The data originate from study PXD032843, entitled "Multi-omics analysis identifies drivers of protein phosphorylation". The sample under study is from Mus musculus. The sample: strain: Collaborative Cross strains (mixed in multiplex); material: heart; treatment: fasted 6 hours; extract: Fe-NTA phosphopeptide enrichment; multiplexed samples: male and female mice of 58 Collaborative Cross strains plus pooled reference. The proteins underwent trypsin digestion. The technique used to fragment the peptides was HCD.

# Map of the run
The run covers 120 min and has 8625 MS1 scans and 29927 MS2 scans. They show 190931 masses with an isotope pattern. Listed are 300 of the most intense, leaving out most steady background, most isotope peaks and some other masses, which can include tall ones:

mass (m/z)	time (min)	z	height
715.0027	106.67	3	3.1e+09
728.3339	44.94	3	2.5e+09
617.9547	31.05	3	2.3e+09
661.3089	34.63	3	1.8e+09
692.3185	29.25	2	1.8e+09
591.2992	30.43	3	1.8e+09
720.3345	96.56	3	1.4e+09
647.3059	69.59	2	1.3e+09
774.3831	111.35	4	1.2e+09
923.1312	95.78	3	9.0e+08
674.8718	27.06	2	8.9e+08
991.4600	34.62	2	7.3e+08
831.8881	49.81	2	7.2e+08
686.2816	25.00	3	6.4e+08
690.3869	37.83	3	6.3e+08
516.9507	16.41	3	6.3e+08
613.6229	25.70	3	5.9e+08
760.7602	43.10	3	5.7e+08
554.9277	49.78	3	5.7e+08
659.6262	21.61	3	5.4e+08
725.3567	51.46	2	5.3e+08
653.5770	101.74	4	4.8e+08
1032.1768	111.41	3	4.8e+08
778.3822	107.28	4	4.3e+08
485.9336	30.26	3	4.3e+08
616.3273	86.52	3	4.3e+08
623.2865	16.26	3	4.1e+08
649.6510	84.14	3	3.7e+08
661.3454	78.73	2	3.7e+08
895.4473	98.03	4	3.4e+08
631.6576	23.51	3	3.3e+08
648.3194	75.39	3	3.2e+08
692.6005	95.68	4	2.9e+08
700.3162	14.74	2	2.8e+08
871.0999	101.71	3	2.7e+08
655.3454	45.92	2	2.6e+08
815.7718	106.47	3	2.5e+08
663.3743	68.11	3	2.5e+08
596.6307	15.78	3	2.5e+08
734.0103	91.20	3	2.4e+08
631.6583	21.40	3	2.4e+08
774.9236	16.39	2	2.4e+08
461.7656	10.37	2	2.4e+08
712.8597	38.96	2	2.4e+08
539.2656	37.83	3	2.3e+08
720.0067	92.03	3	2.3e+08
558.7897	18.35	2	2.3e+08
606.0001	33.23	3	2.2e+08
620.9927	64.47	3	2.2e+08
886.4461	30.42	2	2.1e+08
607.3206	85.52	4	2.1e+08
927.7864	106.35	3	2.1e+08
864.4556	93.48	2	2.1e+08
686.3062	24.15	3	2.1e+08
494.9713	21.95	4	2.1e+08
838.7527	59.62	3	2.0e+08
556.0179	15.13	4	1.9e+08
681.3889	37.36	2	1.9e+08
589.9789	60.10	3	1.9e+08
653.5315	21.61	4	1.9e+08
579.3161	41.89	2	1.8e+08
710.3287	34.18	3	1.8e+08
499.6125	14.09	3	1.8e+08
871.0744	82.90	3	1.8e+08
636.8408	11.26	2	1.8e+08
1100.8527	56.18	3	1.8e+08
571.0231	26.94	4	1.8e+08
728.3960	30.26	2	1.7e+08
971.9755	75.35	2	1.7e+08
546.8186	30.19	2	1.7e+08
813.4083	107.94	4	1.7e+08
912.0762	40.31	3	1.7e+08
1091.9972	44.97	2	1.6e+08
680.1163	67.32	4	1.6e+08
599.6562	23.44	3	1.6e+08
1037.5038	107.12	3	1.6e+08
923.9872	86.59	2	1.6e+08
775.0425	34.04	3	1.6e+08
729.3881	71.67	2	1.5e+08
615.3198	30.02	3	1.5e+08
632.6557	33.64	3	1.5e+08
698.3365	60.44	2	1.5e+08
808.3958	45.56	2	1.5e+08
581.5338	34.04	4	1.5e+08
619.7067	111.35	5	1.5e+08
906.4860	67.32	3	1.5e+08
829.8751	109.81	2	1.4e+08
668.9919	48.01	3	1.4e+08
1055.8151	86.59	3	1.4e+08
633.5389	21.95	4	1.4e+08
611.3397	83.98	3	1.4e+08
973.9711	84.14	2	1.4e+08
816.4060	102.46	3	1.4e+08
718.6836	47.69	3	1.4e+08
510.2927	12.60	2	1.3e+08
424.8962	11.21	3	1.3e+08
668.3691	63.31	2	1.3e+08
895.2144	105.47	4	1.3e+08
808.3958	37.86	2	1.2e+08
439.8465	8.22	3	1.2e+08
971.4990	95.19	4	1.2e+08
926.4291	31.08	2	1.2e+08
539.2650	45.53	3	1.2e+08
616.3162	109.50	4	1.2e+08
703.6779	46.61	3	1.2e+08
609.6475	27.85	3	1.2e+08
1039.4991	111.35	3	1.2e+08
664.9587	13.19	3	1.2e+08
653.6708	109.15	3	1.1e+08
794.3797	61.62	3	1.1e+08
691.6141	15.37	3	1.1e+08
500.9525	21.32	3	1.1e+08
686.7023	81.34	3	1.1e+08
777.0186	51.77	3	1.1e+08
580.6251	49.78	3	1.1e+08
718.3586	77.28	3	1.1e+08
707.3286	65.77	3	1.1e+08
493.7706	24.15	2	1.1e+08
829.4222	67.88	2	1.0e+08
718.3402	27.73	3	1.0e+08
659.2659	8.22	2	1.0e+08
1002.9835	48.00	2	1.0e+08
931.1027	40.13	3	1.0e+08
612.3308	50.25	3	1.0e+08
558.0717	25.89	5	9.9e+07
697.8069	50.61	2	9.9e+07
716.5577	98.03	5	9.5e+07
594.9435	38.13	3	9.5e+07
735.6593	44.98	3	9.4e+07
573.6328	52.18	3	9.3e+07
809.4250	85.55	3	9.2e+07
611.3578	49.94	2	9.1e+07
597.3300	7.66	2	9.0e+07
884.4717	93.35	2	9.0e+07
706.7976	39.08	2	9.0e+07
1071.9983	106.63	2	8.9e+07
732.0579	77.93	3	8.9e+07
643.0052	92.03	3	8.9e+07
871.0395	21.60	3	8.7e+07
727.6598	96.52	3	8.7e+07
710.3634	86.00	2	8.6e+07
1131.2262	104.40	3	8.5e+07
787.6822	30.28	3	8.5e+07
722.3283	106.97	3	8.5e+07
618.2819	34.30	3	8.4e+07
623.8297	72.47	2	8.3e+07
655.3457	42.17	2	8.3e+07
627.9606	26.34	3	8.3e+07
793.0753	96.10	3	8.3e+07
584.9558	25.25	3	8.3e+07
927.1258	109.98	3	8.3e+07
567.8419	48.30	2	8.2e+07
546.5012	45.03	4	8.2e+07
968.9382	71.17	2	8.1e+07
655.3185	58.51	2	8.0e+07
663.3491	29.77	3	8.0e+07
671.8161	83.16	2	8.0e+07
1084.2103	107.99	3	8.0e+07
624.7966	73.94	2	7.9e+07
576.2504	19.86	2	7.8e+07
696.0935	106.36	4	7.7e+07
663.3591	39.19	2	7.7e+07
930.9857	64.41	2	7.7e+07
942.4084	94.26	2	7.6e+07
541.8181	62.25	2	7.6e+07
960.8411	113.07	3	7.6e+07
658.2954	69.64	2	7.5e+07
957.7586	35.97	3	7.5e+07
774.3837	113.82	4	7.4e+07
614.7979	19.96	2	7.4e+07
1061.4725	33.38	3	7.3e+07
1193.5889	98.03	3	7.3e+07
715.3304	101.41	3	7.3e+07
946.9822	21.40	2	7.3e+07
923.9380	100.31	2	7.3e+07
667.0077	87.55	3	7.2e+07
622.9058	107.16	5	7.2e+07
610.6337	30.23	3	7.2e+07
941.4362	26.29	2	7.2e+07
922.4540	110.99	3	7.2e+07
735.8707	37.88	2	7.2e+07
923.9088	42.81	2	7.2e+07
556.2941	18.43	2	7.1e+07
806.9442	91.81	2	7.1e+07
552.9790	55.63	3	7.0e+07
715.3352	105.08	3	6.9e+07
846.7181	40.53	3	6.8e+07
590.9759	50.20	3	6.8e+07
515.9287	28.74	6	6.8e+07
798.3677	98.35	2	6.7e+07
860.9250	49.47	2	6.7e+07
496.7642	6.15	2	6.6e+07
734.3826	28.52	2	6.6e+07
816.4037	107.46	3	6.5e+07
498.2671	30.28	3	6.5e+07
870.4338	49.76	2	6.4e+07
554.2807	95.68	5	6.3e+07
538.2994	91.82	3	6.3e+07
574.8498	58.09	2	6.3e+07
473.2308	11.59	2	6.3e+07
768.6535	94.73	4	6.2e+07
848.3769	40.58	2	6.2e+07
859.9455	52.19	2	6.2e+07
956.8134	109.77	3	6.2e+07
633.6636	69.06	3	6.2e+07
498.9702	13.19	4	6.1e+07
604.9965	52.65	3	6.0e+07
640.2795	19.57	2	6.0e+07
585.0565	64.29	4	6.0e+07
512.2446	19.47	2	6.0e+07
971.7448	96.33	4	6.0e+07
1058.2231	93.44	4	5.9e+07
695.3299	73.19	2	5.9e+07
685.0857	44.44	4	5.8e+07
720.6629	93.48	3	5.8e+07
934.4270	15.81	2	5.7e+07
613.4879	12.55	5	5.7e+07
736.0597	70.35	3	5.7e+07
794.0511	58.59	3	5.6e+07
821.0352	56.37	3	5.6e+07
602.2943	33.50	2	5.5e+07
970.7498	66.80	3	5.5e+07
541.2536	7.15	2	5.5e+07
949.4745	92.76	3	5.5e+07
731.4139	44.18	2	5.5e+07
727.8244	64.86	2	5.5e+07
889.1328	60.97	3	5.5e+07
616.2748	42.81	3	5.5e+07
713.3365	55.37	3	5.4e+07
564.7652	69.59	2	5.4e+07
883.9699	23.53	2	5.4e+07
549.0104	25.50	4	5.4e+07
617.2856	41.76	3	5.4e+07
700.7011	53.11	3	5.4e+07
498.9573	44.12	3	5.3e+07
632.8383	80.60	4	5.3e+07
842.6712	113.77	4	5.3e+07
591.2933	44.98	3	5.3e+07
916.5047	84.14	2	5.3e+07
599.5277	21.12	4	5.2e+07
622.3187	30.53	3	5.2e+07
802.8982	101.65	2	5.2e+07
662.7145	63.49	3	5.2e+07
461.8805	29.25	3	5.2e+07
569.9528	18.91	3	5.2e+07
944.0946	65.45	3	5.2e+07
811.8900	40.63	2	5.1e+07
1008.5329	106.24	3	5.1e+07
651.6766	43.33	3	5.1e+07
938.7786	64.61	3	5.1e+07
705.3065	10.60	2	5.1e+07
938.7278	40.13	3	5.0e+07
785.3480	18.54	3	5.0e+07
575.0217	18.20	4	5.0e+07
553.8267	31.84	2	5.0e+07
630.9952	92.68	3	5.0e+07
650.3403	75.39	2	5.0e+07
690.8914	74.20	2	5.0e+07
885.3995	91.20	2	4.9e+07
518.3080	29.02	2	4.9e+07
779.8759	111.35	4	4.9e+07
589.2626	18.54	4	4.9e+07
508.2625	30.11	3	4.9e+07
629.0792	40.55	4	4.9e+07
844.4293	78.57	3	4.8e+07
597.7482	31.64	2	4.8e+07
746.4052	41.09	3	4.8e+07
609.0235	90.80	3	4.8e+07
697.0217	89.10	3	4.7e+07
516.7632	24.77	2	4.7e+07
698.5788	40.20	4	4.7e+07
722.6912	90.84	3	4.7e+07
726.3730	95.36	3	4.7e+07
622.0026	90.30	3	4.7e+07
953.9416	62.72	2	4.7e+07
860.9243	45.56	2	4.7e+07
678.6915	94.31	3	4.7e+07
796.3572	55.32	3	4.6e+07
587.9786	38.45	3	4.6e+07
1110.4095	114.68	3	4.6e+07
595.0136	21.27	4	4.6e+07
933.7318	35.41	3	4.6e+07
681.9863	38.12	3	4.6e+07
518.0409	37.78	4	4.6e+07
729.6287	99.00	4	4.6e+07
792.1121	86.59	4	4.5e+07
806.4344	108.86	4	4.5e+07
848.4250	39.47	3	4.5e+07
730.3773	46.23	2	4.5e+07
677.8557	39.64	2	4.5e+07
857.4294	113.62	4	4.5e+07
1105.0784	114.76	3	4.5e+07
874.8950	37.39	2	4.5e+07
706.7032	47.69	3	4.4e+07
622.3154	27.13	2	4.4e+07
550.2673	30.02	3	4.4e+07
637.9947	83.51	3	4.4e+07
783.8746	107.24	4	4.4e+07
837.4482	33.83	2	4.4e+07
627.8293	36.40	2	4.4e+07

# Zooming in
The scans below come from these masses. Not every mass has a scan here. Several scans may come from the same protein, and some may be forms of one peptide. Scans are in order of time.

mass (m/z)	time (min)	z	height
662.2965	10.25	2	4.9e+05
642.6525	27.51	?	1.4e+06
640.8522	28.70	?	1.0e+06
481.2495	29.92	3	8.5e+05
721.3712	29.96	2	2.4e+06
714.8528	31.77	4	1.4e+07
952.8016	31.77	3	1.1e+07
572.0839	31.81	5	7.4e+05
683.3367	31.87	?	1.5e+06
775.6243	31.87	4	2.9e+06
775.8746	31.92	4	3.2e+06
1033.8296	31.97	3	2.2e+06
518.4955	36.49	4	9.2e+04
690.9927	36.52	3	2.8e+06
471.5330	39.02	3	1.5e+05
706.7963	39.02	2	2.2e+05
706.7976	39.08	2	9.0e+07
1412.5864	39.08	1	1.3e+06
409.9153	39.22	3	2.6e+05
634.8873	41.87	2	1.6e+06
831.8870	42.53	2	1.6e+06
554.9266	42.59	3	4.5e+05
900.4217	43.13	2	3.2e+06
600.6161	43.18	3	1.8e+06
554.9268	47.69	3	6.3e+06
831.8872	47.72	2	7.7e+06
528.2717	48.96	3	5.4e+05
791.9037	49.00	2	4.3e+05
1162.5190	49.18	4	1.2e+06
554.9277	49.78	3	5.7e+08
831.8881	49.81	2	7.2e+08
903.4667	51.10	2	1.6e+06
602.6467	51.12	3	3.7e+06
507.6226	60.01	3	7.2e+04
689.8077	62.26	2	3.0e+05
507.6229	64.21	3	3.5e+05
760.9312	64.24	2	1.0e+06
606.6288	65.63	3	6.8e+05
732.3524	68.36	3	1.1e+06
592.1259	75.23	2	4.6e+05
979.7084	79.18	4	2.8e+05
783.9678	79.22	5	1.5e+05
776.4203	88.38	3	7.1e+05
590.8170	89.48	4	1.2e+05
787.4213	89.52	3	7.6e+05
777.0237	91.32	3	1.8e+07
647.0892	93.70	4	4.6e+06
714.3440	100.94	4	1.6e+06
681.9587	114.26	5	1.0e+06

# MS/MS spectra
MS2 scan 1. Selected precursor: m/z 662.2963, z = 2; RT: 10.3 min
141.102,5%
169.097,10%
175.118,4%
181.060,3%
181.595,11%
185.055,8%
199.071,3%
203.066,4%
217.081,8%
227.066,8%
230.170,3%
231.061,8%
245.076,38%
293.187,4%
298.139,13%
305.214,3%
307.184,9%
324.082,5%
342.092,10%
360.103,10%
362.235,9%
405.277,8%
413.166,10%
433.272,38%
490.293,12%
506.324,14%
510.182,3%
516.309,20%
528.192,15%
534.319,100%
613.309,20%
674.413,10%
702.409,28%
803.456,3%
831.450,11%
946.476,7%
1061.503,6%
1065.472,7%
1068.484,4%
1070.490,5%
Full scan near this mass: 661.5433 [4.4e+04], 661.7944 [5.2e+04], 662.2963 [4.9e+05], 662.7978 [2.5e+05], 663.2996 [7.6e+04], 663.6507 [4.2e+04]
Best match: (tmtpro)-GATPAEDDED
ID confidence: 0.99
Fragment annotation:
mz,ion
141.102,int PA-CO
169.097,int PA
203.066,int DD-CO
231.061,int DD
245.076,y2-H2O
298.139,int PAE
305.214,cleaved tag
360.103,y3-H2O
362.235,b1
405.277,a2
413.166,int PAED
433.272,b2
506.324,a3
516.309,b3-H2O
528.192,int PAEDD
534.319,b3
674.413,a5
702.409,b5
803.456,a6
831.450,b6
946.476,b7
1061.503,b8

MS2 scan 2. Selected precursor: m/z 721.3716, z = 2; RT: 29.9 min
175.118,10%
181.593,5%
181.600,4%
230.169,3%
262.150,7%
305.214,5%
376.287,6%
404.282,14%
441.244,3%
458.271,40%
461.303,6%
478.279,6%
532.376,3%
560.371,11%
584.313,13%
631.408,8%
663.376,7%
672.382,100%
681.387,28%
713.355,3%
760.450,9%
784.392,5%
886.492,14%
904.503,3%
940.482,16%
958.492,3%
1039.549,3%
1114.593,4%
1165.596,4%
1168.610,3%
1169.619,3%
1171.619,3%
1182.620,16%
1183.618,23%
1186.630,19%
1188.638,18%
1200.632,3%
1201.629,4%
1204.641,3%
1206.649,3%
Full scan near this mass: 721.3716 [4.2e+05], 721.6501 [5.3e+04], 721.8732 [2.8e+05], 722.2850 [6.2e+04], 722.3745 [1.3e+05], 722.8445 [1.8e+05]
Best match: (tmtpro)-VGVAEGS(ph)PVSR
ID confidence: 0.99
Fragment annotation:
mz,ion
175.118,y1
262.150,y2
305.214,cleaved tag
376.287,a1
404.282,b1
441.244,y4-NH3
458.271,y4
461.303,b2
532.376,a3
560.371,b3
584.313,y6-H3PO4
631.408,b4
672.382,precursor-H3PO4++
713.355,y7-H3PO4
760.450,b5
784.392,y8-H3PO4
886.492,b7-H3PO4
940.482,y10-H3PO4

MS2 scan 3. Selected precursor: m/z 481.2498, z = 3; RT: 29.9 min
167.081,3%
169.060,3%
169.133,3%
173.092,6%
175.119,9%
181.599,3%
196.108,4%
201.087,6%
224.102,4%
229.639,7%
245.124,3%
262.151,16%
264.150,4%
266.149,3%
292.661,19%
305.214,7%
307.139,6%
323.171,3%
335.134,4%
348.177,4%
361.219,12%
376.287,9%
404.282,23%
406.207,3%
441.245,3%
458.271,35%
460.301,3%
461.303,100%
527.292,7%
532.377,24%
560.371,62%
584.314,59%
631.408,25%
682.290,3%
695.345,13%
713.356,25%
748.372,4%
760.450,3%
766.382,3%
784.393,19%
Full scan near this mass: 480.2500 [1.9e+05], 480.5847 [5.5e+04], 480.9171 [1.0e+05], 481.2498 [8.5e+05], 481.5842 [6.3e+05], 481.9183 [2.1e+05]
The same neutral mass as scan 2, at another charge and at about the same time. The peaks in common include scan 2's b1, b2, b3, b4, b5, y1, y2 and y4.
Best match: (tmtpro)-VGVAEGS(ph)PVSR
ID confidence: 0.99
Fragment annotation:
mz,ion
173.092,int AE-CO
175.119,y1
201.087,int AE
229.639,y4++
245.124,y2-NH3
262.151,y2
264.150,y5-H3PO4++
292.661,y6-H3PO4++
305.214,cleaved tag
361.219,y3
376.287,a1
404.282,b1
441.245,y4-NH3
458.271,y4
461.303,b2
527.292,y5-H3PO4
532.377,a3
560.371,b3
584.314,y6-H3PO4
631.408,b4
682.290,y6
713.356,y7-H3PO4
760.450,b5
784.393,y8-H3PO4

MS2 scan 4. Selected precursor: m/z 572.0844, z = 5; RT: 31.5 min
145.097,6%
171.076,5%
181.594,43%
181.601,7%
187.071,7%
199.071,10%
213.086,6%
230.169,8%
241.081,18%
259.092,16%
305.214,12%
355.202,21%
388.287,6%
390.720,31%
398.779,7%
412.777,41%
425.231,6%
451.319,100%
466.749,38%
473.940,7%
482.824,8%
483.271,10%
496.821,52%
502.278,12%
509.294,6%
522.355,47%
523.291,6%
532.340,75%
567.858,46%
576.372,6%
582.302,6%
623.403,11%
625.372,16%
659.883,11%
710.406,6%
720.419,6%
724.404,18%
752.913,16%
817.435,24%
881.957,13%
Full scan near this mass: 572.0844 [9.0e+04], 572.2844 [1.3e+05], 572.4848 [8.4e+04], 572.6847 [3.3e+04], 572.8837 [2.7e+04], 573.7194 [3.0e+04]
Best match: (tmtpro)-SK(tmtpro)PAAADS(ph)EGEEEEDTAK(tmtpro)
ID confidence: 0.99
Fragment annotation:
mz,ion
187.071,int AD
241.081,int EE-H2O
259.092,int EE
305.214,cleaved tag
412.777,b2++
425.231,y5-H2O++
451.319,y1
496.821,b4++
522.355,y2
532.340,b5++
567.858,b6++
623.403,y3
625.372,b7++
659.883,b8-H3PO4++
720.419,y4-H2O
724.404,b9-H3PO4++
752.913,b10-H3PO4++
817.435,b11-H3PO4++
881.957,b12-H3PO4++

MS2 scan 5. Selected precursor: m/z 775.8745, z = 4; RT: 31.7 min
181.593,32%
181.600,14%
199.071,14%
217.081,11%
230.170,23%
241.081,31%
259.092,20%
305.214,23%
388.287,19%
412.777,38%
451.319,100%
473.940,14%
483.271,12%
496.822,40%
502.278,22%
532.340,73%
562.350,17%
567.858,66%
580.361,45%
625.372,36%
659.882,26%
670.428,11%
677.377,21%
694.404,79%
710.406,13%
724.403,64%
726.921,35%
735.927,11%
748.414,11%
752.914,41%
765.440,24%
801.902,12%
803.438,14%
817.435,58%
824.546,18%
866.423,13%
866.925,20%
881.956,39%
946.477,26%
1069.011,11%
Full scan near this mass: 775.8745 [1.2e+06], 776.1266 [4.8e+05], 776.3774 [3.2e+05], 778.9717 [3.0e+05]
Best match: (tmtpro)-SK(tmtpro)PAAADS(ph)EGEEEEDTANEK(tmtpro) at M+1
ID confidence: 0.99
Fragment annotation:
mz,ion
199.071,int DT-H2O
217.081,int DT
241.081,int EE-H2O
259.092,int EE
305.214,cleaved tag
412.777,b2++
451.319,y1
496.822,b4++
532.340,b5++
562.350,y2-H2O
567.858,b6++
580.361,y2
625.372,b7++
659.882,b8-H3PO4++
677.377,y3-NH3
694.404,y3
724.403,b9-H3PO4++
748.414,y4-NH3
752.914,b10-H3PO4++
765.440,y4
801.902,b10++
817.435,b11-H3PO4++
824.546,b2
866.423,b11++
866.925,b11++ isotope
881.956,b12-H3PO4++
946.477,b13-H3PO4++

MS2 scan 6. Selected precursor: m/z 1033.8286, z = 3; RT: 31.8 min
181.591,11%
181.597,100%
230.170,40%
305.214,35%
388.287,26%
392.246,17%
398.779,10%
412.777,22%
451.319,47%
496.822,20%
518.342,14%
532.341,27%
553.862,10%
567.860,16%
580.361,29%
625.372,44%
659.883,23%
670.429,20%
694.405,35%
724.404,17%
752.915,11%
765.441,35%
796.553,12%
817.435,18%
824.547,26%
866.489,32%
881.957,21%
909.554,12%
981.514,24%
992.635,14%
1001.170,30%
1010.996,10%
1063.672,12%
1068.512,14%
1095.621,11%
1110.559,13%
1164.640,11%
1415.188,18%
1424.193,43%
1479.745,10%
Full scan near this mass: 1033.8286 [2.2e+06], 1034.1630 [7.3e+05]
Best match: (tmtpro)-SK(tmtpro)PAAADS(ph)EGEEEEDTANEK(tmtpro)
ID confidence: 0.99
Fragment annotation:
mz,ion
305.214,cleaved tag
392.246,b1
412.777,b2++
451.319,y1
496.822,b4++
532.341,b5++
567.860,b6++
580.361,y2
625.372,b7++
659.883,b8-H3PO4++
694.405,y3
724.404,b9-H3PO4++
752.915,b10-H3PO4++
765.441,y4
796.553,a2
817.435,b11-H3PO4++
824.547,b2
866.489,y5
881.957,b12-H3PO4++
981.514,y6
992.635,b4
1001.170,precursor-H3PO4+++
1010.996,b14-H3PO4++
1063.672,b5
1068.512,b15-H3PO4++
1110.559,y7

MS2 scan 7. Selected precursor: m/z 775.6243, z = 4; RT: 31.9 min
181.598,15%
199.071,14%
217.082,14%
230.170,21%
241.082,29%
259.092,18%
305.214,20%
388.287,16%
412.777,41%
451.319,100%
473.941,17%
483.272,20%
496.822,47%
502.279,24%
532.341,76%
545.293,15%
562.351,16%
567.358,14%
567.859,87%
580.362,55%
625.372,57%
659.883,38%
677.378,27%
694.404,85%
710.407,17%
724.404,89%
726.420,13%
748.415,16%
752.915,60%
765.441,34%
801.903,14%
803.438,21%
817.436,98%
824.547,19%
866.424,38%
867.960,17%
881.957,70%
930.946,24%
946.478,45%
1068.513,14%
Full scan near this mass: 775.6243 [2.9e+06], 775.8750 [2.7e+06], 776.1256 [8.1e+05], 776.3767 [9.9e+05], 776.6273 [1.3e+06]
The same neutral mass as scan 6, in a different charge state and at about the same time. Shared peaks include that scan's b4++, b5++, b6++, b7++, y1, y2, y3 and y4.
Best match: (tmtpro)-SK(tmtpro)PAAADS(ph)EGEEEEDTANEK(tmtpro)
ID confidence: 0.99
Fragment annotation:
mz,ion
199.071,int DT-H2O
217.082,int DT
241.082,int EE-H2O
259.092,int EE
305.214,cleaved tag
412.777,b2++
451.319,y1
496.822,b4++
532.341,b5++
562.351,y2-H2O
567.859,b6++
580.362,y2
625.372,b7++
659.883,b8-H3PO4++
677.378,y3-NH3
694.404,y3
724.404,b9-H3PO4++
748.415,y4-NH3
752.915,b10-H3PO4++
765.441,y4
801.903,b10++
817.436,b11-H3PO4++
824.547,b2
866.424,b11++
881.957,b12-H3PO4++
930.946,b12++
946.478,b13-H3PO4++
1068.513,b15-H3PO4++

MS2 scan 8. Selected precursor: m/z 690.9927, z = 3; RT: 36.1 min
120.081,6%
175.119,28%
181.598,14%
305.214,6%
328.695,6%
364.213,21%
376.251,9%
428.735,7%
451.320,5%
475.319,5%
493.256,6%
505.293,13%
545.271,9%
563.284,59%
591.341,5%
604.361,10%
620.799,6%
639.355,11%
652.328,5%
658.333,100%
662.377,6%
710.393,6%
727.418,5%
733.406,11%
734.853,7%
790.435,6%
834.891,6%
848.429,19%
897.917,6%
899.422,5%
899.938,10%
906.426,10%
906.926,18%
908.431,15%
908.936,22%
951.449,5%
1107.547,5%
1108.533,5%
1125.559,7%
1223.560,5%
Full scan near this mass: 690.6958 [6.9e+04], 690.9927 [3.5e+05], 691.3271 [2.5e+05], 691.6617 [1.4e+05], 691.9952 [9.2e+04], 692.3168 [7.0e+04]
Best match: (tmtpro)-AEVEDAS(ph)EEAPLRDR
ID confidence: 0.99
Fragment annotation:
mz,ion
175.119,y1
305.214,cleaved tag
328.695,y5++
364.213,y6++
376.251,b1
428.735,y7++
493.256,y8++
505.293,b2
563.284,y10-H3PO4++
604.361,b3
620.799,y11-H3PO4++
639.355,y5-NH3
658.333,precursor-H3PO4+++
710.393,y6-NH3
727.418,y6
733.406,b4
734.853,y13-H3PO4++
848.429,b5
899.938,b14-H3PO4++
1125.559,y10-H3PO4

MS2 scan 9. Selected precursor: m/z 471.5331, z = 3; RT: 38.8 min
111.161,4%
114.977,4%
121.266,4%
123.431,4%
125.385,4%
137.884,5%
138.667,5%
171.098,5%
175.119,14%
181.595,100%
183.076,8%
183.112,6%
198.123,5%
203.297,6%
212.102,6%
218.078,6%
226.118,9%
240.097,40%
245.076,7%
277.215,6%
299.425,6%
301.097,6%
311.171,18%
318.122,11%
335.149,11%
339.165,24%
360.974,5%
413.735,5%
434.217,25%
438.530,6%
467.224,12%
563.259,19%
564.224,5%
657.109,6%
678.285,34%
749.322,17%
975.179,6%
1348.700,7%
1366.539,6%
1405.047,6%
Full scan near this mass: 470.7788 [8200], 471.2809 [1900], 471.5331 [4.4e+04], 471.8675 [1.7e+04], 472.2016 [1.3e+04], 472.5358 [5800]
Best match: (ac)-AS(ph)GVQVADEVC(cam)R
ID confidence: 0.99
Fragment annotation:
mz,ion
175.119,y1
183.076,b2-H3PO4
240.097,b3-H3PO4
245.076,int DE
318.122,y2-NH3
335.149,y2
339.165,b4-H3PO4
434.217,y3
467.224,b5-H3PO4
563.259,y4
678.285,y5
749.322,y6

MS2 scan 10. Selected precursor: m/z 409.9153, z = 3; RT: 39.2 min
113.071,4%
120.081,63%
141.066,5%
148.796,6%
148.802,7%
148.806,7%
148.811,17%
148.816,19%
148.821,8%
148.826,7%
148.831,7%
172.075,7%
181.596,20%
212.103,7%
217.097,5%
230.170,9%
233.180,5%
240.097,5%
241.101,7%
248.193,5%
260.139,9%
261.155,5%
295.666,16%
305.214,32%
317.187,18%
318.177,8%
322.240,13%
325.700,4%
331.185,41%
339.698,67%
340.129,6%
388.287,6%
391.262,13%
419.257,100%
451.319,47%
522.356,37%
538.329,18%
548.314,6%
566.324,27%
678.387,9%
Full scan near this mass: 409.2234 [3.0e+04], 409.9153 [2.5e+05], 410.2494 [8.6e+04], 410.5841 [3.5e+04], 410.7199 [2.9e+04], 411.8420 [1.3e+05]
Best match: no reliable match

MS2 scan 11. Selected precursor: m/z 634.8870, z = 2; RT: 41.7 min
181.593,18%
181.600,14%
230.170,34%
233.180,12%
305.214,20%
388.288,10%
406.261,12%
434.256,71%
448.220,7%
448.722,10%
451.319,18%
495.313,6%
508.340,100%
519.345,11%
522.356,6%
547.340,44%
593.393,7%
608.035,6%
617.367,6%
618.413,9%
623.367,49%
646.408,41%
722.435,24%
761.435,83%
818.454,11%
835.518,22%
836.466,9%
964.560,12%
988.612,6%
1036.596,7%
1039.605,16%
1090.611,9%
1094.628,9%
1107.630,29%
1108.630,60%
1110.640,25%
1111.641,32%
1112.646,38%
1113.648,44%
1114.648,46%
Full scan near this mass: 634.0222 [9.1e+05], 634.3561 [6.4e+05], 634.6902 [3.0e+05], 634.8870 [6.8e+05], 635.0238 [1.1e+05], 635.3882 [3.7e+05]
Best match: not identified

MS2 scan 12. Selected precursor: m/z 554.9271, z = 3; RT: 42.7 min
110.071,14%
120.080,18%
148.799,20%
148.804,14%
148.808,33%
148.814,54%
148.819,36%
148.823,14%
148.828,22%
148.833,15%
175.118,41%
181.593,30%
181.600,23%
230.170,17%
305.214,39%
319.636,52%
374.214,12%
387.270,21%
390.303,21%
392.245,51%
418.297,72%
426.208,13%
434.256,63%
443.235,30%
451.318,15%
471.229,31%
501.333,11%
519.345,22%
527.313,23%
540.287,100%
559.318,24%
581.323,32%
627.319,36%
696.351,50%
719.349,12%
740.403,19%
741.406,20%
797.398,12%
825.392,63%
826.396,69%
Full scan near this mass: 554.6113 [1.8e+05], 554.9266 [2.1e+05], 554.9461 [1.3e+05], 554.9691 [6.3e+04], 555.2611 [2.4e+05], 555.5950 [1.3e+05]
Best match: (tmtpro)-EFDELSPS(ph)AQR
ID confidence: 0.98
Fragment annotation:
mz,ion
120.080,F immonium
175.118,y1
305.214,cleaved tag
319.636,y5++
374.214,y3
434.256,b1
443.235,y4-H3PO4
540.287,y5-H3PO4
581.323,b2
627.319,y6-H3PO4
696.351,b3
740.403,y7-H3PO4
797.398,a4
825.392,b4

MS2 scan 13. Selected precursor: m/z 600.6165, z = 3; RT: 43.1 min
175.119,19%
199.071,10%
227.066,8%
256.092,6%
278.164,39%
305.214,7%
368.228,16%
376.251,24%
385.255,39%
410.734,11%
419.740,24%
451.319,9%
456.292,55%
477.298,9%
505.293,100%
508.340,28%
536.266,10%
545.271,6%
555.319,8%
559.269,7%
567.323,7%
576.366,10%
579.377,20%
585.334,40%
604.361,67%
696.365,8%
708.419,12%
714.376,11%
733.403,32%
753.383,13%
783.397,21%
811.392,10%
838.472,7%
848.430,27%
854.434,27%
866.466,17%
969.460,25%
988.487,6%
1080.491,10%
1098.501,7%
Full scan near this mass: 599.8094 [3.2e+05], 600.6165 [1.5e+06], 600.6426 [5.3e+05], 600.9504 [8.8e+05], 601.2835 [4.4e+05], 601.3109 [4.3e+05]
Against scan 8, this peptide measures about 271.13 Da lighter. Recurring here: that scan's b1, b2, b3, b4, b5 and y1. Moved by the same mass: that scan's y6 to 456.292 (y4 here).
Best match: (tmtpro)-AEVEDAS(ph)EEAPLR
ID confidence: 0.99
Fragment annotation:
mz,ion
175.119,y1
305.214,cleaved tag
368.228,y3-NH3
376.251,b1
385.255,y3
456.292,y4
477.298,a2
505.293,b2
567.323,y5-H2O
576.366,a3
585.334,y5
604.361,b3
696.365,y6-H2O
714.376,y6
733.403,b4
783.397,y7-H3PO4
848.430,b5
854.434,y8-H3PO4
969.460,y9-H3PO4
988.487,b7-H3PO4
1098.501,y10-H3PO4

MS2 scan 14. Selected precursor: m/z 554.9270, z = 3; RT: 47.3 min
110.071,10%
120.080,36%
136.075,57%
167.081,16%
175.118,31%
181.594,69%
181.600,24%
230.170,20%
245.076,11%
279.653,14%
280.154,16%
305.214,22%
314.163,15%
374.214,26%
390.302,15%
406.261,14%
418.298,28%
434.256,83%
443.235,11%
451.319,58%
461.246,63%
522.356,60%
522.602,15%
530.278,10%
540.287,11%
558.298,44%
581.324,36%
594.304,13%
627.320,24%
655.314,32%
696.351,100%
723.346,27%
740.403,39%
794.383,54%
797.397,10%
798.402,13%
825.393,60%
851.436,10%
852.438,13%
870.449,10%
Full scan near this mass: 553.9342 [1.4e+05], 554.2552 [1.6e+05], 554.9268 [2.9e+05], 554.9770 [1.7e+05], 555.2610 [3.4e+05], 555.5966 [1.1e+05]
Same precursor as scan 12, but 5 min later. A modification may sit on another residue here, which would move the fragments between the two sites. The peaks in common include that scan's b1, b2, b3, b4, y1 and y3.
Best match: (tmtpro)-EFDELS(ph)PSAQR
ID confidence: 0.99
Fragment annotation:
mz,ion
120.080,F immonium
175.118,y1
245.076,int DE
279.653,y5++
305.214,cleaved tag
314.163,y6-H3PO4++
374.214,y3
406.261,a1
434.256,b1
443.235,y4-H2O
461.246,y4
540.287,y5-H2O
558.298,y5
581.324,b2
627.320,y6-H3PO4
696.351,b3
740.403,y7-H3PO4
797.397,a4
825.393,b4

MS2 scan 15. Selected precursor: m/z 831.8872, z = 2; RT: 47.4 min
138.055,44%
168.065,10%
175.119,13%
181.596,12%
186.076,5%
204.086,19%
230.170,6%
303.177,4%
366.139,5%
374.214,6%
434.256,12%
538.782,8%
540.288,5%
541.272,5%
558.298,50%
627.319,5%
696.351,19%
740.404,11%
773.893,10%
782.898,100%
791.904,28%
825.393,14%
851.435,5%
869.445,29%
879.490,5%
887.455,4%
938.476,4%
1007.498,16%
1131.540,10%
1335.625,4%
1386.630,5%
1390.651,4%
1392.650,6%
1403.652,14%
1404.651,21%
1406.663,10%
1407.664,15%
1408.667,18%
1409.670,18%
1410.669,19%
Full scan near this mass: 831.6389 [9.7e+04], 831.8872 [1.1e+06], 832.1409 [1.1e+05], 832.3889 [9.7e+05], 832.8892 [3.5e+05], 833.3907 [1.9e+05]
Same neutral mass as scan 12, in a different charge state, but 5 min later. A modification may sit on another residue here, which would move the fragments between the two sites. Recurring here: that scan's b1, b3, b4, y1 and y3.
Best match: (tmtpro)-EFDELS(ph)PSAQR
ID confidence: 0.99
Fragment annotation:
mz,ion
175.119,y1
303.177,y2
374.214,y3
434.256,b1
540.288,y5-H2O
541.272,y5-NH3
558.298,y5
627.319,y6-H3PO4
696.351,b3
740.404,y7-H3PO4
782.898,precursor-H3PO4++
825.393,b4
869.445,y8-H3PO4
938.476,b5
1007.498,b6-H3PO4
1131.540,y10-H3PO4

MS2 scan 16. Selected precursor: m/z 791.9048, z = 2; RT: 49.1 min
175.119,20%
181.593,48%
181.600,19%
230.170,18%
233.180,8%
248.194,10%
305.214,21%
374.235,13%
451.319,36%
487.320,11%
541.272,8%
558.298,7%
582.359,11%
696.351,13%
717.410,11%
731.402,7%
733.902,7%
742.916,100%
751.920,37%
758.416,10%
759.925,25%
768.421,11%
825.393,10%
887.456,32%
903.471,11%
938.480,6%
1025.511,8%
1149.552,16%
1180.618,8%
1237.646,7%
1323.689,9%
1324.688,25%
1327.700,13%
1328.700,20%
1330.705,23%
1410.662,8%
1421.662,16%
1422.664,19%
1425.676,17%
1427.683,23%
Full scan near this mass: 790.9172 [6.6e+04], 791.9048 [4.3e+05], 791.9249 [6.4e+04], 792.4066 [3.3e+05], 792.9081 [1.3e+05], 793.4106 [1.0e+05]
Relative to scan 14, this peptide measures about 79.96 Da lighter. The peaks in common include scan 14's b3, b4, y1 and y5.
Best match: (tmtpro)-EFDELSPSAQR
ID confidence: 0.99
Fragment annotation:
mz,ion
175.119,y1
305.214,cleaved tag
541.272,y5-NH3
558.298,y5
696.351,b3
758.416,y7
825.393,b4
887.456,y8
938.480,b5
1025.511,b6
1149.552,y10

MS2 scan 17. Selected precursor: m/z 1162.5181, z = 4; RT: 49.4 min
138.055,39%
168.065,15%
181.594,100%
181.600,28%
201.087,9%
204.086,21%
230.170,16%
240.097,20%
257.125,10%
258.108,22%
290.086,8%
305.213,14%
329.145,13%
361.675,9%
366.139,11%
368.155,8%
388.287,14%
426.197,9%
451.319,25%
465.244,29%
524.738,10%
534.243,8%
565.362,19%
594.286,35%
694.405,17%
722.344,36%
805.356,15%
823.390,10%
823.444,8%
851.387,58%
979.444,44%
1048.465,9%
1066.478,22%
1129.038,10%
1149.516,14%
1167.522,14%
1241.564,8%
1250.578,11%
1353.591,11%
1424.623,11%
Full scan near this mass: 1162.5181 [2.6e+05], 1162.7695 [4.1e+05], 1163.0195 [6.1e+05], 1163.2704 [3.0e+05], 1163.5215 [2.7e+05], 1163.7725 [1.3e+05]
Best match: (tmtpro)-C(cam)EQEQSTGEAQGAEQLQDAEEEK(tmtpro)DDS(ph)NEEENK(tmtpro)
ID confidence: 0.90
Fragment annotation:
mz,ion
201.087,int EA
240.097,int EQ-H2O
257.125,int AQG
258.108,int EQ
305.213,cleaved tag
329.145,int EAQ
451.319,y1
465.244,b1
565.362,y2
594.286,b2
694.405,y3
722.344,b3
823.390,a4
823.444,y4
851.387,b4
979.444,b5
1048.465,b6-H2O
1066.478,b6
1149.516,b7-H2O
1167.522,b7
1250.578,y8-H3PO4
1353.591,b9
1424.623,b10

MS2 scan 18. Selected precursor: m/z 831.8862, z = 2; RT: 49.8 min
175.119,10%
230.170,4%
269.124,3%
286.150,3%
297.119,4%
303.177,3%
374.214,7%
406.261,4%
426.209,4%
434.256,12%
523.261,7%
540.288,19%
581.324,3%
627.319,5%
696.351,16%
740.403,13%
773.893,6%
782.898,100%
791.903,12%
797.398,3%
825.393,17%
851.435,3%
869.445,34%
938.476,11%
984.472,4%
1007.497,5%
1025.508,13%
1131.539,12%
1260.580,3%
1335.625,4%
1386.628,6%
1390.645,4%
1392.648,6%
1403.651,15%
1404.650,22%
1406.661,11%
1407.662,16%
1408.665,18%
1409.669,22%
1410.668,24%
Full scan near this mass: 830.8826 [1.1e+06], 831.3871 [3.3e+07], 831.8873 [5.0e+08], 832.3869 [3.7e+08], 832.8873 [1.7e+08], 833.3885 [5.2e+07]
The same neutral mass as scan 14, at another charge, but 2 min later. A modification may sit on another residue here, which would move the fragments between the two sites. Recurring here: that scan's b1, b2, b3, b4, y1 and y3.
Best match: (tmtpro)-EFDELSPS(ph)AQR
ID confidence: 0.95
Fragment annotation:
mz,ion
175.119,y1
286.150,y2-NH3
303.177,y2
374.214,y3
406.261,a1
434.256,b1
540.288,y5-H3PO4
581.324,b2
627.319,y6-H3PO4
696.351,b3
740.403,y7-H3PO4
782.898,precursor-H3PO4++
797.398,a4
825.393,b4
869.445,y8-H3PO4
938.476,b5
984.472,y9-H3PO4
1007.497,b6-H2O
1025.508,b6
1131.539,y10-H3PO4

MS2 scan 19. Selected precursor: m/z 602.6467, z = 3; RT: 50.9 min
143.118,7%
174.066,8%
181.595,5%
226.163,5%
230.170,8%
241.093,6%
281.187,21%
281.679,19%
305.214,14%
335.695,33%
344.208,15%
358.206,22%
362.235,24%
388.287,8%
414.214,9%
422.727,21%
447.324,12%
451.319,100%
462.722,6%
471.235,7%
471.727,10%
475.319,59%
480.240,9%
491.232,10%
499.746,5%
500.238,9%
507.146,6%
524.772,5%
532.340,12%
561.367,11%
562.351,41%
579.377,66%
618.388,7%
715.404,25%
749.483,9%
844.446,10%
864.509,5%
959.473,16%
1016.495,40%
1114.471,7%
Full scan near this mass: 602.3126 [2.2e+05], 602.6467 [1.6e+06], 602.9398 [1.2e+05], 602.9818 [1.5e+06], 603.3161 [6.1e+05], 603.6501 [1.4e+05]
Best match: (tmtpro)-GLGS(ph)NEDGLQK(tmtpro)
ID confidence: 0.99
Fragment annotation:
mz,ion
226.163,y1++
281.679,y2-NH3++
305.214,cleaved tag
362.235,b1
447.324,a2
451.319,y1
475.319,b2
532.340,b3
561.367,y2-H2O
562.351,y2-NH3
579.377,y2
715.404,b5-H3PO4
749.483,y4
844.446,b6-H3PO4
864.509,y5
959.473,b7-H3PO4
1016.495,b8-H3PO4
1114.471,b8

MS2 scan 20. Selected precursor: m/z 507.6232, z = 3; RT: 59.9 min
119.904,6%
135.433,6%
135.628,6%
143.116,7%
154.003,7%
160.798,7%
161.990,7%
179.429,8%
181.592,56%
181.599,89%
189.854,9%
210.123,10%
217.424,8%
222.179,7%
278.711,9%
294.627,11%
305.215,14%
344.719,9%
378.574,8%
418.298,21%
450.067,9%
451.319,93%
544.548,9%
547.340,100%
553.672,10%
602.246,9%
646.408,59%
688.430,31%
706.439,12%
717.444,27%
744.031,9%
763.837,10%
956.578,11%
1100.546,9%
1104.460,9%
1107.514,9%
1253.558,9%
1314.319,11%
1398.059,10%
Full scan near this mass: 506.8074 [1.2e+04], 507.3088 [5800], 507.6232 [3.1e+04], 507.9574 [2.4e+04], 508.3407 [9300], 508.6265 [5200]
Best match: (tmtpro)-IEVASS(ph)VK(tmtpro)
ID confidence: 0.55
Close rivals: (tmtpro)-IEVAS(ph)SVK(tmtpro), probability 0.45
The site of the modification is ambiguous.
Fragment annotation under the best match:
mz,ion
305.215,cleaved tag
418.298,b1
451.319,y1
547.340,b2
646.408,b3
706.439,y4-H3PO4
717.444,b4

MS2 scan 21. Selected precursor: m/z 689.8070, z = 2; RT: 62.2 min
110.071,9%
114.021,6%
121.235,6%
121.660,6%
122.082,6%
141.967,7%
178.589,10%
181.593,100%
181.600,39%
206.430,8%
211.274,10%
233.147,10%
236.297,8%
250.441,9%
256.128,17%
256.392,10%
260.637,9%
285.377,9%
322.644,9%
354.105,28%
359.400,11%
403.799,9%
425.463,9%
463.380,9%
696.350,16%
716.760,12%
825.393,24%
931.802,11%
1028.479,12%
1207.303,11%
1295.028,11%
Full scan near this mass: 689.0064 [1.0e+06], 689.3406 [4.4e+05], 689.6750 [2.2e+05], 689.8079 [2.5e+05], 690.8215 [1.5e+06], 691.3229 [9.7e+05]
Best match: (tmtpro)-EFDELS(ph)PSA
ID confidence: 0.25
Close rivals: (tmtpro)-EFDELSPS(ph)A, probability 0.25
The site of the modification is ambiguous.
Fragment annotation under the best match:
mz,ion
256.128,y3-H2O
696.350,b3
825.393,b4

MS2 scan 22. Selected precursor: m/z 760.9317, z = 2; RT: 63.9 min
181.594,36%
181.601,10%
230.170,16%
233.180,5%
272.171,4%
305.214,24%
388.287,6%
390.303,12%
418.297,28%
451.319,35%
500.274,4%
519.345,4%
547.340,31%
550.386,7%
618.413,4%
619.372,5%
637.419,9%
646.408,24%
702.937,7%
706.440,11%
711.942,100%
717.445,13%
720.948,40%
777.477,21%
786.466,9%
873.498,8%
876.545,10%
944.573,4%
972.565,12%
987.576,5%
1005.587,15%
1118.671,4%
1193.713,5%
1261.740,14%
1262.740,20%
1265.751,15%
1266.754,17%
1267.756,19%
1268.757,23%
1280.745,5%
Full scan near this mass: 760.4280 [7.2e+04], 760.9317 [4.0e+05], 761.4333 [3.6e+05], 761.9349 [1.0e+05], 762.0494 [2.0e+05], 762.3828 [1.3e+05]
Best match: (tmtpro)-IEVAS(ph)SVK(tmtpro)
ID confidence: 0.95
Fragment annotation:
mz,ion
305.214,cleaved tag
390.303,a1
418.297,b1
451.319,y1
519.345,a2
547.340,b2
550.386,y2
618.413,a3
637.419,y3
646.408,b3
706.440,y4-H3PO4
711.942,precursor-H3PO4++
717.445,b4
777.477,y5-H3PO4
786.466,b5-H3PO4
873.498,b6-H3PO4
876.545,y6-H3PO4
972.565,b7-H3PO4
1005.587,y7-H3PO4

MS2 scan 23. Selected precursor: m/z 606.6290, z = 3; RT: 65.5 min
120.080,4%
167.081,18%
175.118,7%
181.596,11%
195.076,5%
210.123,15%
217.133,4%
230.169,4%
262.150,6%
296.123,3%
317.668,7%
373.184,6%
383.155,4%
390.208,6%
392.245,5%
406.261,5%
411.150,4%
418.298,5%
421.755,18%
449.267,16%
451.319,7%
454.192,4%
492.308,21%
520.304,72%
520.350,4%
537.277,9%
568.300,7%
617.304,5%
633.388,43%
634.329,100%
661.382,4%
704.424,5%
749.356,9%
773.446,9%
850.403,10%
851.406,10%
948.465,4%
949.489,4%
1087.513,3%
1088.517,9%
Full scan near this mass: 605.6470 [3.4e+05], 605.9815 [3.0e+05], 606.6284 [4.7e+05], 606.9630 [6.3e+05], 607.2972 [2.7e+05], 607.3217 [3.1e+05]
Best match: (tmtpro)-SGALAS(ph)PTDPFQSR
ID confidence: 0.99
Fragment annotation:
mz,ion
120.080,F immonium
175.118,y1
262.150,y2
317.668,y5++
373.184,y3-NH3
390.208,y3
392.245,b1
449.267,b2
492.308,a3
520.304,b3
537.277,y4
617.304,y5-NH3
633.388,b4
634.329,y5
704.424,b5
749.356,y6
773.446,b6-H3PO4
850.403,y7
851.406,y7 isotope
1087.513,y10-H3PO4

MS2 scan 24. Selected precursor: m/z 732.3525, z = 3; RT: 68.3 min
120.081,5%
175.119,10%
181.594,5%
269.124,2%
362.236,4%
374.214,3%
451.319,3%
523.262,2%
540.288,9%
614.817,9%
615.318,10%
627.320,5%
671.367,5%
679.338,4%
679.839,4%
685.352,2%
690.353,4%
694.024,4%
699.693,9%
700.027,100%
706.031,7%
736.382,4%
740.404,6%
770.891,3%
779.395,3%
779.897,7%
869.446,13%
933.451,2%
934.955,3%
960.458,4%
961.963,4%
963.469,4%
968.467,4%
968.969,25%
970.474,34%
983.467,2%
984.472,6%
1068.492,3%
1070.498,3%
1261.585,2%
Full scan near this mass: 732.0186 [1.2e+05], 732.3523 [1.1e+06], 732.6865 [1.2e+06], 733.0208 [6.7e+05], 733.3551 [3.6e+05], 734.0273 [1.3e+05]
Best match: (tmtpro)-AFTGREFDELSPS(ph)AQR
ID confidence: 0.80
Close rivals: (tmtpro)-AFTGREFDELS(ph)PSAQR, probability 0.10
The site of the modification is ambiguous.
Fragment annotation under the best match:
mz,ion
120.081,F immonium
175.119,y1
374.214,y3
540.288,y5-H3PO4
614.817,b8++
615.318,b8++ isotope
627.320,y6-H3PO4
679.338,b9++
679.839,b9++ isotope
699.693,precursor-H3PO4+++
740.404,y7-H3PO4
779.395,b11++
869.446,y8-H3PO4
984.472,y9-H3PO4

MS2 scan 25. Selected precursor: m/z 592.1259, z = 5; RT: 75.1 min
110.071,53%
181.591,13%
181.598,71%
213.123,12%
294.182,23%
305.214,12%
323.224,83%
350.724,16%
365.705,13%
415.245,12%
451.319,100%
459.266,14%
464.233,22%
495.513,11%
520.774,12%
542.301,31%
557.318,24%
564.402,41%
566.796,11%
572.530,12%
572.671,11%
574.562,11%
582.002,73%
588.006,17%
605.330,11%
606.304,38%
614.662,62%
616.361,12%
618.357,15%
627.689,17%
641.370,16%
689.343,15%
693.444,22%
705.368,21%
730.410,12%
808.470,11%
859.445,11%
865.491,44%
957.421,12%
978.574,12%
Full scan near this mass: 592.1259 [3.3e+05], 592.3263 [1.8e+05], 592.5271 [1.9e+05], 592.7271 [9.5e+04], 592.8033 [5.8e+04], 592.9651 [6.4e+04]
Best match: unknown

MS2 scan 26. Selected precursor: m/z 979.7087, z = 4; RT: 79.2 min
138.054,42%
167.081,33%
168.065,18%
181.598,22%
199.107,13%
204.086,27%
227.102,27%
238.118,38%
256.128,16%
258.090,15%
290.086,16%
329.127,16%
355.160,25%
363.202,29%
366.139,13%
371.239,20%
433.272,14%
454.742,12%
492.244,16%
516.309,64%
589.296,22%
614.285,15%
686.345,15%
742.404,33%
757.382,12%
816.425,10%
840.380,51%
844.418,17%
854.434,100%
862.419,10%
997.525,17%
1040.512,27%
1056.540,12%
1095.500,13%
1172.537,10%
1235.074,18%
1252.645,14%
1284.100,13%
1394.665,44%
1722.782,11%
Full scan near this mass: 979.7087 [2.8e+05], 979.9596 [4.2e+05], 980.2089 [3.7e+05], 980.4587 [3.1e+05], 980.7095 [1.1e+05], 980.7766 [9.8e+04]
Best match: (tmtpro)-GAT(ph)PEPSAPSAPPPAPEPSAPC(cam)APEQWPAGEEPVR
ID confidence: 0.90
Fragment annotation:
mz,ion
199.107,int PE-CO
227.102,int PE
238.118,int PSA-H2O
256.128,int PSA
258.090,int PC(cam)
329.127,int APC(cam)
355.160,int PEQ
363.202,int APPP
371.239,y3
433.272,b2
492.244,int PPAPE
516.309,b3-H3PO4
589.296,int PPPAPE
614.285,b3
686.345,y6
742.404,b5-H3PO4
757.382,y7
840.380,b5
854.434,y8
997.525,b8-H3PO4
1040.512,y9
1095.500,b8
1235.074,y23++
1252.645,b11-H3PO4
1394.665,y12
1722.782,y15

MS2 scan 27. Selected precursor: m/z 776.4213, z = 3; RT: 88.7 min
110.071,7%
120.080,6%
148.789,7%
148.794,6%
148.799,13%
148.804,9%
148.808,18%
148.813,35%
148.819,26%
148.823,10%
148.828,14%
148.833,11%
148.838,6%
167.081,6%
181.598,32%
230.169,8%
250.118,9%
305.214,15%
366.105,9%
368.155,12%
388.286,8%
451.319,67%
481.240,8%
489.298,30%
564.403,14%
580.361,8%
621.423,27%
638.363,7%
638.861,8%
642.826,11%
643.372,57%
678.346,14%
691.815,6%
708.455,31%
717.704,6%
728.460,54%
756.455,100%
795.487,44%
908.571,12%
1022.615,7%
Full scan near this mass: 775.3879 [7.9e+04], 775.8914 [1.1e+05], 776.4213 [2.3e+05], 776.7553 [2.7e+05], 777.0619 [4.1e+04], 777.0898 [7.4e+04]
Best match: (tmtpro)-PSPGIPTS(ph)PSNLSSGLK(tmtpro)
ID confidence: 0.90
Fragment annotation:
mz,ion
305.214,cleaved tag
366.105,int PTS(ph)
451.319,y1
489.298,b2
564.403,y2
621.423,y3
638.363,y10-H3PO4++
638.861,y10-H3PO4++ isotope
643.372,b4
678.346,y10-H2O++
708.455,y4
728.460,a5
756.455,b5
795.487,y5
908.571,y6
1022.615,y7

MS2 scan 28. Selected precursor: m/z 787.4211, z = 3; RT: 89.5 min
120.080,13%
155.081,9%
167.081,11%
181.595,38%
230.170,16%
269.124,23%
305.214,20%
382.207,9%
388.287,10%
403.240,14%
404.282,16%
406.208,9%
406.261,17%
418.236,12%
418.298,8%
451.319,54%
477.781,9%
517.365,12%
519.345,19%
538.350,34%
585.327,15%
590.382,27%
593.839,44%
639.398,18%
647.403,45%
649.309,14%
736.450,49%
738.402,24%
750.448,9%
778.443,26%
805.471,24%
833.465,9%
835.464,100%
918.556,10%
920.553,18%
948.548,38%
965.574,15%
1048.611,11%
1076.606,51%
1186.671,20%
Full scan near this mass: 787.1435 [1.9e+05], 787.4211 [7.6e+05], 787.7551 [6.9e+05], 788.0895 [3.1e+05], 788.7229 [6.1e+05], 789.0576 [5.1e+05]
Best match: (tmtpro)-TLAGMGLQPGNIS(ph)PTSK(tmtpro)
ID confidence: 0.99
Fragment annotation:
mz,ion
155.081,int PG
269.124,int PGN
305.214,cleaved tag
382.207,int PGNI
403.240,y5-H3PO4++
406.261,b1
451.319,y1
519.345,b2
538.350,y2
590.382,b3
593.839,y9-H3PO4++
639.398,y3
647.403,b4
736.450,y4
750.448,a5
778.443,b5
805.471,y5-H3PO4
835.464,b6
918.556,y6-H3PO4
920.553,a7
948.548,b7
1048.611,a8
1076.606,b8
1186.671,y9-H3PO4

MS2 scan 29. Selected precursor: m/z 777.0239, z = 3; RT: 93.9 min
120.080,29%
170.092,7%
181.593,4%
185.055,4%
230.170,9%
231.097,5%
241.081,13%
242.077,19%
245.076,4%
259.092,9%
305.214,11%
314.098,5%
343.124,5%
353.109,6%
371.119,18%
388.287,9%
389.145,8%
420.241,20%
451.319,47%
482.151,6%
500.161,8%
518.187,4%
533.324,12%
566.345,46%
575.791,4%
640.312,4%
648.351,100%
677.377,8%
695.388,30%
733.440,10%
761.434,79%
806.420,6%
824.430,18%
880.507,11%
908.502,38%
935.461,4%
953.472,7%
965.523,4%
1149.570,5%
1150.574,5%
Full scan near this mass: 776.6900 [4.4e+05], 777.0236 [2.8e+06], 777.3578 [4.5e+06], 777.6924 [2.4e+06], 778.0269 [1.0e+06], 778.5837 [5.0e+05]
Best match: (tmtpro)-DIDLFGS(ph)DEEEEDK(tmtpro)
ID confidence: 0.99
Fragment annotation:
mz,ion
120.080,F immonium
231.097,int EE-CO
241.081,int EE-H2O
245.076,int DE
259.092,int EE
305.214,cleaved tag
420.241,b1
451.319,y1
533.324,b2
566.345,y2
648.351,b3
677.377,y3-H2O
695.388,y3
733.440,a4
761.434,b4
806.420,y4-H2O
824.430,y4
880.507,a5
908.502,b5
935.461,y5-H2O
953.472,y5
965.523,b6
1149.570,b8-H3PO4
1150.574,b8-H3PO4 isotope

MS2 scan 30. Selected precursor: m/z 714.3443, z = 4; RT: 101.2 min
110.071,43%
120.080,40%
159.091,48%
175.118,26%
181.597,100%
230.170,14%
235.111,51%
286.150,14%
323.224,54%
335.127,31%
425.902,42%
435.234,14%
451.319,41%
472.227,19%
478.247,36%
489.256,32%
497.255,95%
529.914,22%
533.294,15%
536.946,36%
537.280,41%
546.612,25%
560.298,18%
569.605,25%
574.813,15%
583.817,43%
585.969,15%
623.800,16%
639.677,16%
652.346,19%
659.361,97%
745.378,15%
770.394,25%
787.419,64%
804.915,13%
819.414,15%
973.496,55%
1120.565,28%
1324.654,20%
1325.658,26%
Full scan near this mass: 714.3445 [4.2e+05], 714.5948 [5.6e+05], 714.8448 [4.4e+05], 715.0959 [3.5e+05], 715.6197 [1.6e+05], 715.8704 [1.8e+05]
Best match: no confident match

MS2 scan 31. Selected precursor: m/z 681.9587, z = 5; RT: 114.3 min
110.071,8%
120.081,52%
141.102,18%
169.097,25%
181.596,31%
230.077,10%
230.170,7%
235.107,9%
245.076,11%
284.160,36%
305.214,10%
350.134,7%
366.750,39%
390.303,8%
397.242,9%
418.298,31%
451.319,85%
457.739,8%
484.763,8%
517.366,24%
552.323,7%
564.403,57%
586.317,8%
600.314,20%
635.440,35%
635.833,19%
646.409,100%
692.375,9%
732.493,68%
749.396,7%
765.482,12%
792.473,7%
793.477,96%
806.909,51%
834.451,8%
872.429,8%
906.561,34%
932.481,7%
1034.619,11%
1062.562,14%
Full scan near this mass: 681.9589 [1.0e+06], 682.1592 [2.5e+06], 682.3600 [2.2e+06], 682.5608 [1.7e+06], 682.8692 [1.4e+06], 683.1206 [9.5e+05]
Best match: (tmtpro)-IVEFLQSFDEITAM(ox)TGDGVNDAPALK(tmtpro)
ID confidence: 0.90
Fragment annotation:
mz,ion
120.081,F immonium
141.102,int AP-CO
169.097,int AP
230.077,int ND
235.107,int SF
245.076,int DE
305.214,cleaved tag
350.134,int SFD
366.750,y4++
390.303,a1
418.298,b1
451.319,y1
517.366,b2
564.403,y2
635.440,y3
646.409,b3
732.493,y4
765.482,a4
793.477,b4
906.561,b5
1034.619,b6

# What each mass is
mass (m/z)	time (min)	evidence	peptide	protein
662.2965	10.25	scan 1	(tmtpro)-GATPAEDDED	Eef1d
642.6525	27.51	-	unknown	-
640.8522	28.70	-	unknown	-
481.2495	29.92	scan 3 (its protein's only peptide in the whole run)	(tmtpro)-VGVAEGS(ph)PVSR	Unc13d (rests on one peptide)
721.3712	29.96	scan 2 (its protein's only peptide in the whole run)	(tmtpro)-VGVAEGS(ph)PVSR	Unc13d (rests on one peptide)
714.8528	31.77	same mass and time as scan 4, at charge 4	(tmtpro)-SK(tmtpro)PAAADS(ph)EGEEEEDTAK(tmtpro)	a variant or close relative of Abcf1
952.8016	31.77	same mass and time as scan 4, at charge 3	(tmtpro)-SK(tmtpro)PAAADS(ph)EGEEEEDTAK(tmtpro)	a variant or close relative of Abcf1
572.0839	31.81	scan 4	(tmtpro)-SK(tmtpro)PAAADS(ph)EGEEEEDTAK(tmtpro)	a variant or close relative of Abcf1
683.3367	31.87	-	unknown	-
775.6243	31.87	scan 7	(tmtpro)-SK(tmtpro)PAAADS(ph)EGEEEEDTANEK(tmtpro)	a variant or close relative of Abcf1
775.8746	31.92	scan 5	(tmtpro)-SK(tmtpro)PAAADS(ph)EGEEEEDTANEK(tmtpro) at M+1	a variant or close relative of Abcf1
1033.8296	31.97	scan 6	(tmtpro)-SK(tmtpro)PAAADS(ph)EGEEEEDTANEK(tmtpro)	a variant or close relative of Abcf1
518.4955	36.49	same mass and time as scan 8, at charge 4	(tmtpro)-AEVEDAS(ph)EEAPLRDR	Srl
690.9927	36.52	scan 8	(tmtpro)-AEVEDAS(ph)EEAPLRDR	Srl
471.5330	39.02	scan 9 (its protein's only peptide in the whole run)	(ac)-AS(ph)GVQVADEVC(cam)R	Dstn (rests on one peptide)
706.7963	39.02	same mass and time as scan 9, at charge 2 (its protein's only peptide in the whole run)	(ac)-AS(ph)GVQVADEVC(cam)R	Dstn (rests on one peptide)
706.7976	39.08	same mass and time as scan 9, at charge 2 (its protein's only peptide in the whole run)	(ac)-AS(ph)GVQVADEVC(cam)R	Dstn (rests on one peptide)
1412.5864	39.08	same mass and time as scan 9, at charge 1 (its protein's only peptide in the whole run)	(ac)-AS(ph)GVQVADEVC(cam)R	Dstn (rests on one peptide)
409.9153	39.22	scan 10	unknown	-
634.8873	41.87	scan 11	unknown	-
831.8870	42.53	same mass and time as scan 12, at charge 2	(tmtpro)-EFDELSPS(ph)AQR	Atp2a2
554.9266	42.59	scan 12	(tmtpro)-EFDELSPS(ph)AQR	Atp2a2
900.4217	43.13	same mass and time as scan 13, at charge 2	(tmtpro)-AEVEDAS(ph)EEAPLR	Srl
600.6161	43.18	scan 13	(tmtpro)-AEVEDAS(ph)EEAPLR	Srl
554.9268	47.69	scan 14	(tmtpro)-EFDELS(ph)PSAQR	Atp2a2
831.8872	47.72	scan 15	(tmtpro)-EFDELS(ph)PSAQR	Atp2a2
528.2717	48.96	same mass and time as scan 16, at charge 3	(tmtpro)-EFDELSPSAQR	Atp2a2
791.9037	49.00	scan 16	(tmtpro)-EFDELSPSAQR	Atp2a2
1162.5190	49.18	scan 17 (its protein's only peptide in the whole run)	(tmtpro)-C(cam)EQEQSTGEAQGAEQLQDAEEEK(tmtpro)DDS(ph)NEEENK(tmtpro)	Tmx4 (rests on one peptide)
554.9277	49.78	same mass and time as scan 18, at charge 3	(tmtpro)-EFDELSPS(ph)AQR	Atp2a2
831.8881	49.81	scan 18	(tmtpro)-EFDELSPS(ph)AQR	Atp2a2
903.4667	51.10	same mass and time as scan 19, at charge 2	(tmtpro)-GLGS(ph)NEDGLQK(tmtpro)	Trim47
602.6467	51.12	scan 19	(tmtpro)-GLGS(ph)NEDGLQK(tmtpro)	Trim47
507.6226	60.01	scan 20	(tmtpro)-IEVASS(ph)VK(tmtpro) (site uncertain)	Atp2a2
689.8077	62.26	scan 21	(tmtpro)-EFDELS(ph)PSA (only a guess)	Atp2a2, if the peptide is right
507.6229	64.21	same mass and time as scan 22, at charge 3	(tmtpro)-IEVAS(ph)SVK(tmtpro)	Atp2a2
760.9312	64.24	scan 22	(tmtpro)-IEVAS(ph)SVK(tmtpro)	Atp2a2
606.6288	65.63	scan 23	(tmtpro)-SGALAS(ph)PTDPFQSR	Trim47
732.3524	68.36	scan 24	(tmtpro)-AFTGREFDELSPS(ph)AQR (site uncertain)	Atp2a2
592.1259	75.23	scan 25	unknown	-
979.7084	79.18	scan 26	(tmtpro)-GAT(ph)PEPSAPSAPPPAPEPSAPC(cam)APEQWPAGEEPVR	Trim47
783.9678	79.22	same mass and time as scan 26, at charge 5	(tmtpro)-GAT(ph)PEPSAPSAPPPAPEPSAPC(cam)APEQWPAGEEPVR	Trim47
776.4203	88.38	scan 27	(tmtpro)-PSPGIPTS(ph)PSNLSSGLK(tmtpro)	Rprd2
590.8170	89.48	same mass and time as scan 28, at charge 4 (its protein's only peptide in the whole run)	(tmtpro)-TLAGMGLQPGNIS(ph)PTSK(tmtpro)	Prkch (rests on one peptide)
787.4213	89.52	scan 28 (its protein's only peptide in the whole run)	(tmtpro)-TLAGMGLQPGNIS(ph)PTSK(tmtpro)	Prkch (rests on one peptide)
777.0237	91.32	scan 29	(tmtpro)-DIDLFGS(ph)DEEEEDK(tmtpro)	Eef1d
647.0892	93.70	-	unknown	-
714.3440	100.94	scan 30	unknown	-
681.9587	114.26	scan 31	(tmtpro)-IVEFLQSFDEITAM(ox)TGDGVNDAPALK(tmtpro)	Atp2a2

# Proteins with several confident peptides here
- Scans 1 and 29: 2 peptides of Elongation factor 1-delta (Eef1d, P57776). These scans cover residues 145-154 and 156-169 of its 281 residues.
- Scans 4, 5, 6 and 7: 2 peptides of ATP-binding cassette sub-family F member 1 (Abcf1, Q6P542) or of its close relatives.
- Scans 8 and 13: 2 peptides of Sarcalumenin (Srl, Q7TQ48). These scans cover residues 20-34 of its 472 residues.
- Scans 12, 14, 15, 16, 18, 20, 22, 24 and 31: 4 peptides of Sarcoplasmic/endoplasmic reticulum calcium ATPase 2 (Atp2a2, O55143). These scans cover residues 604-611, 651-666 and 686-711 of its 1044 residues. Scan 21 may belong here too.
- Scans 19, 23 and 26: 3 peptides of E3 ubiquitin-protein ligase TRIM47 (Trim47, Q8C0E3). These scans cover residues 98-132, 390-400 and 586-599 of its 641 residues.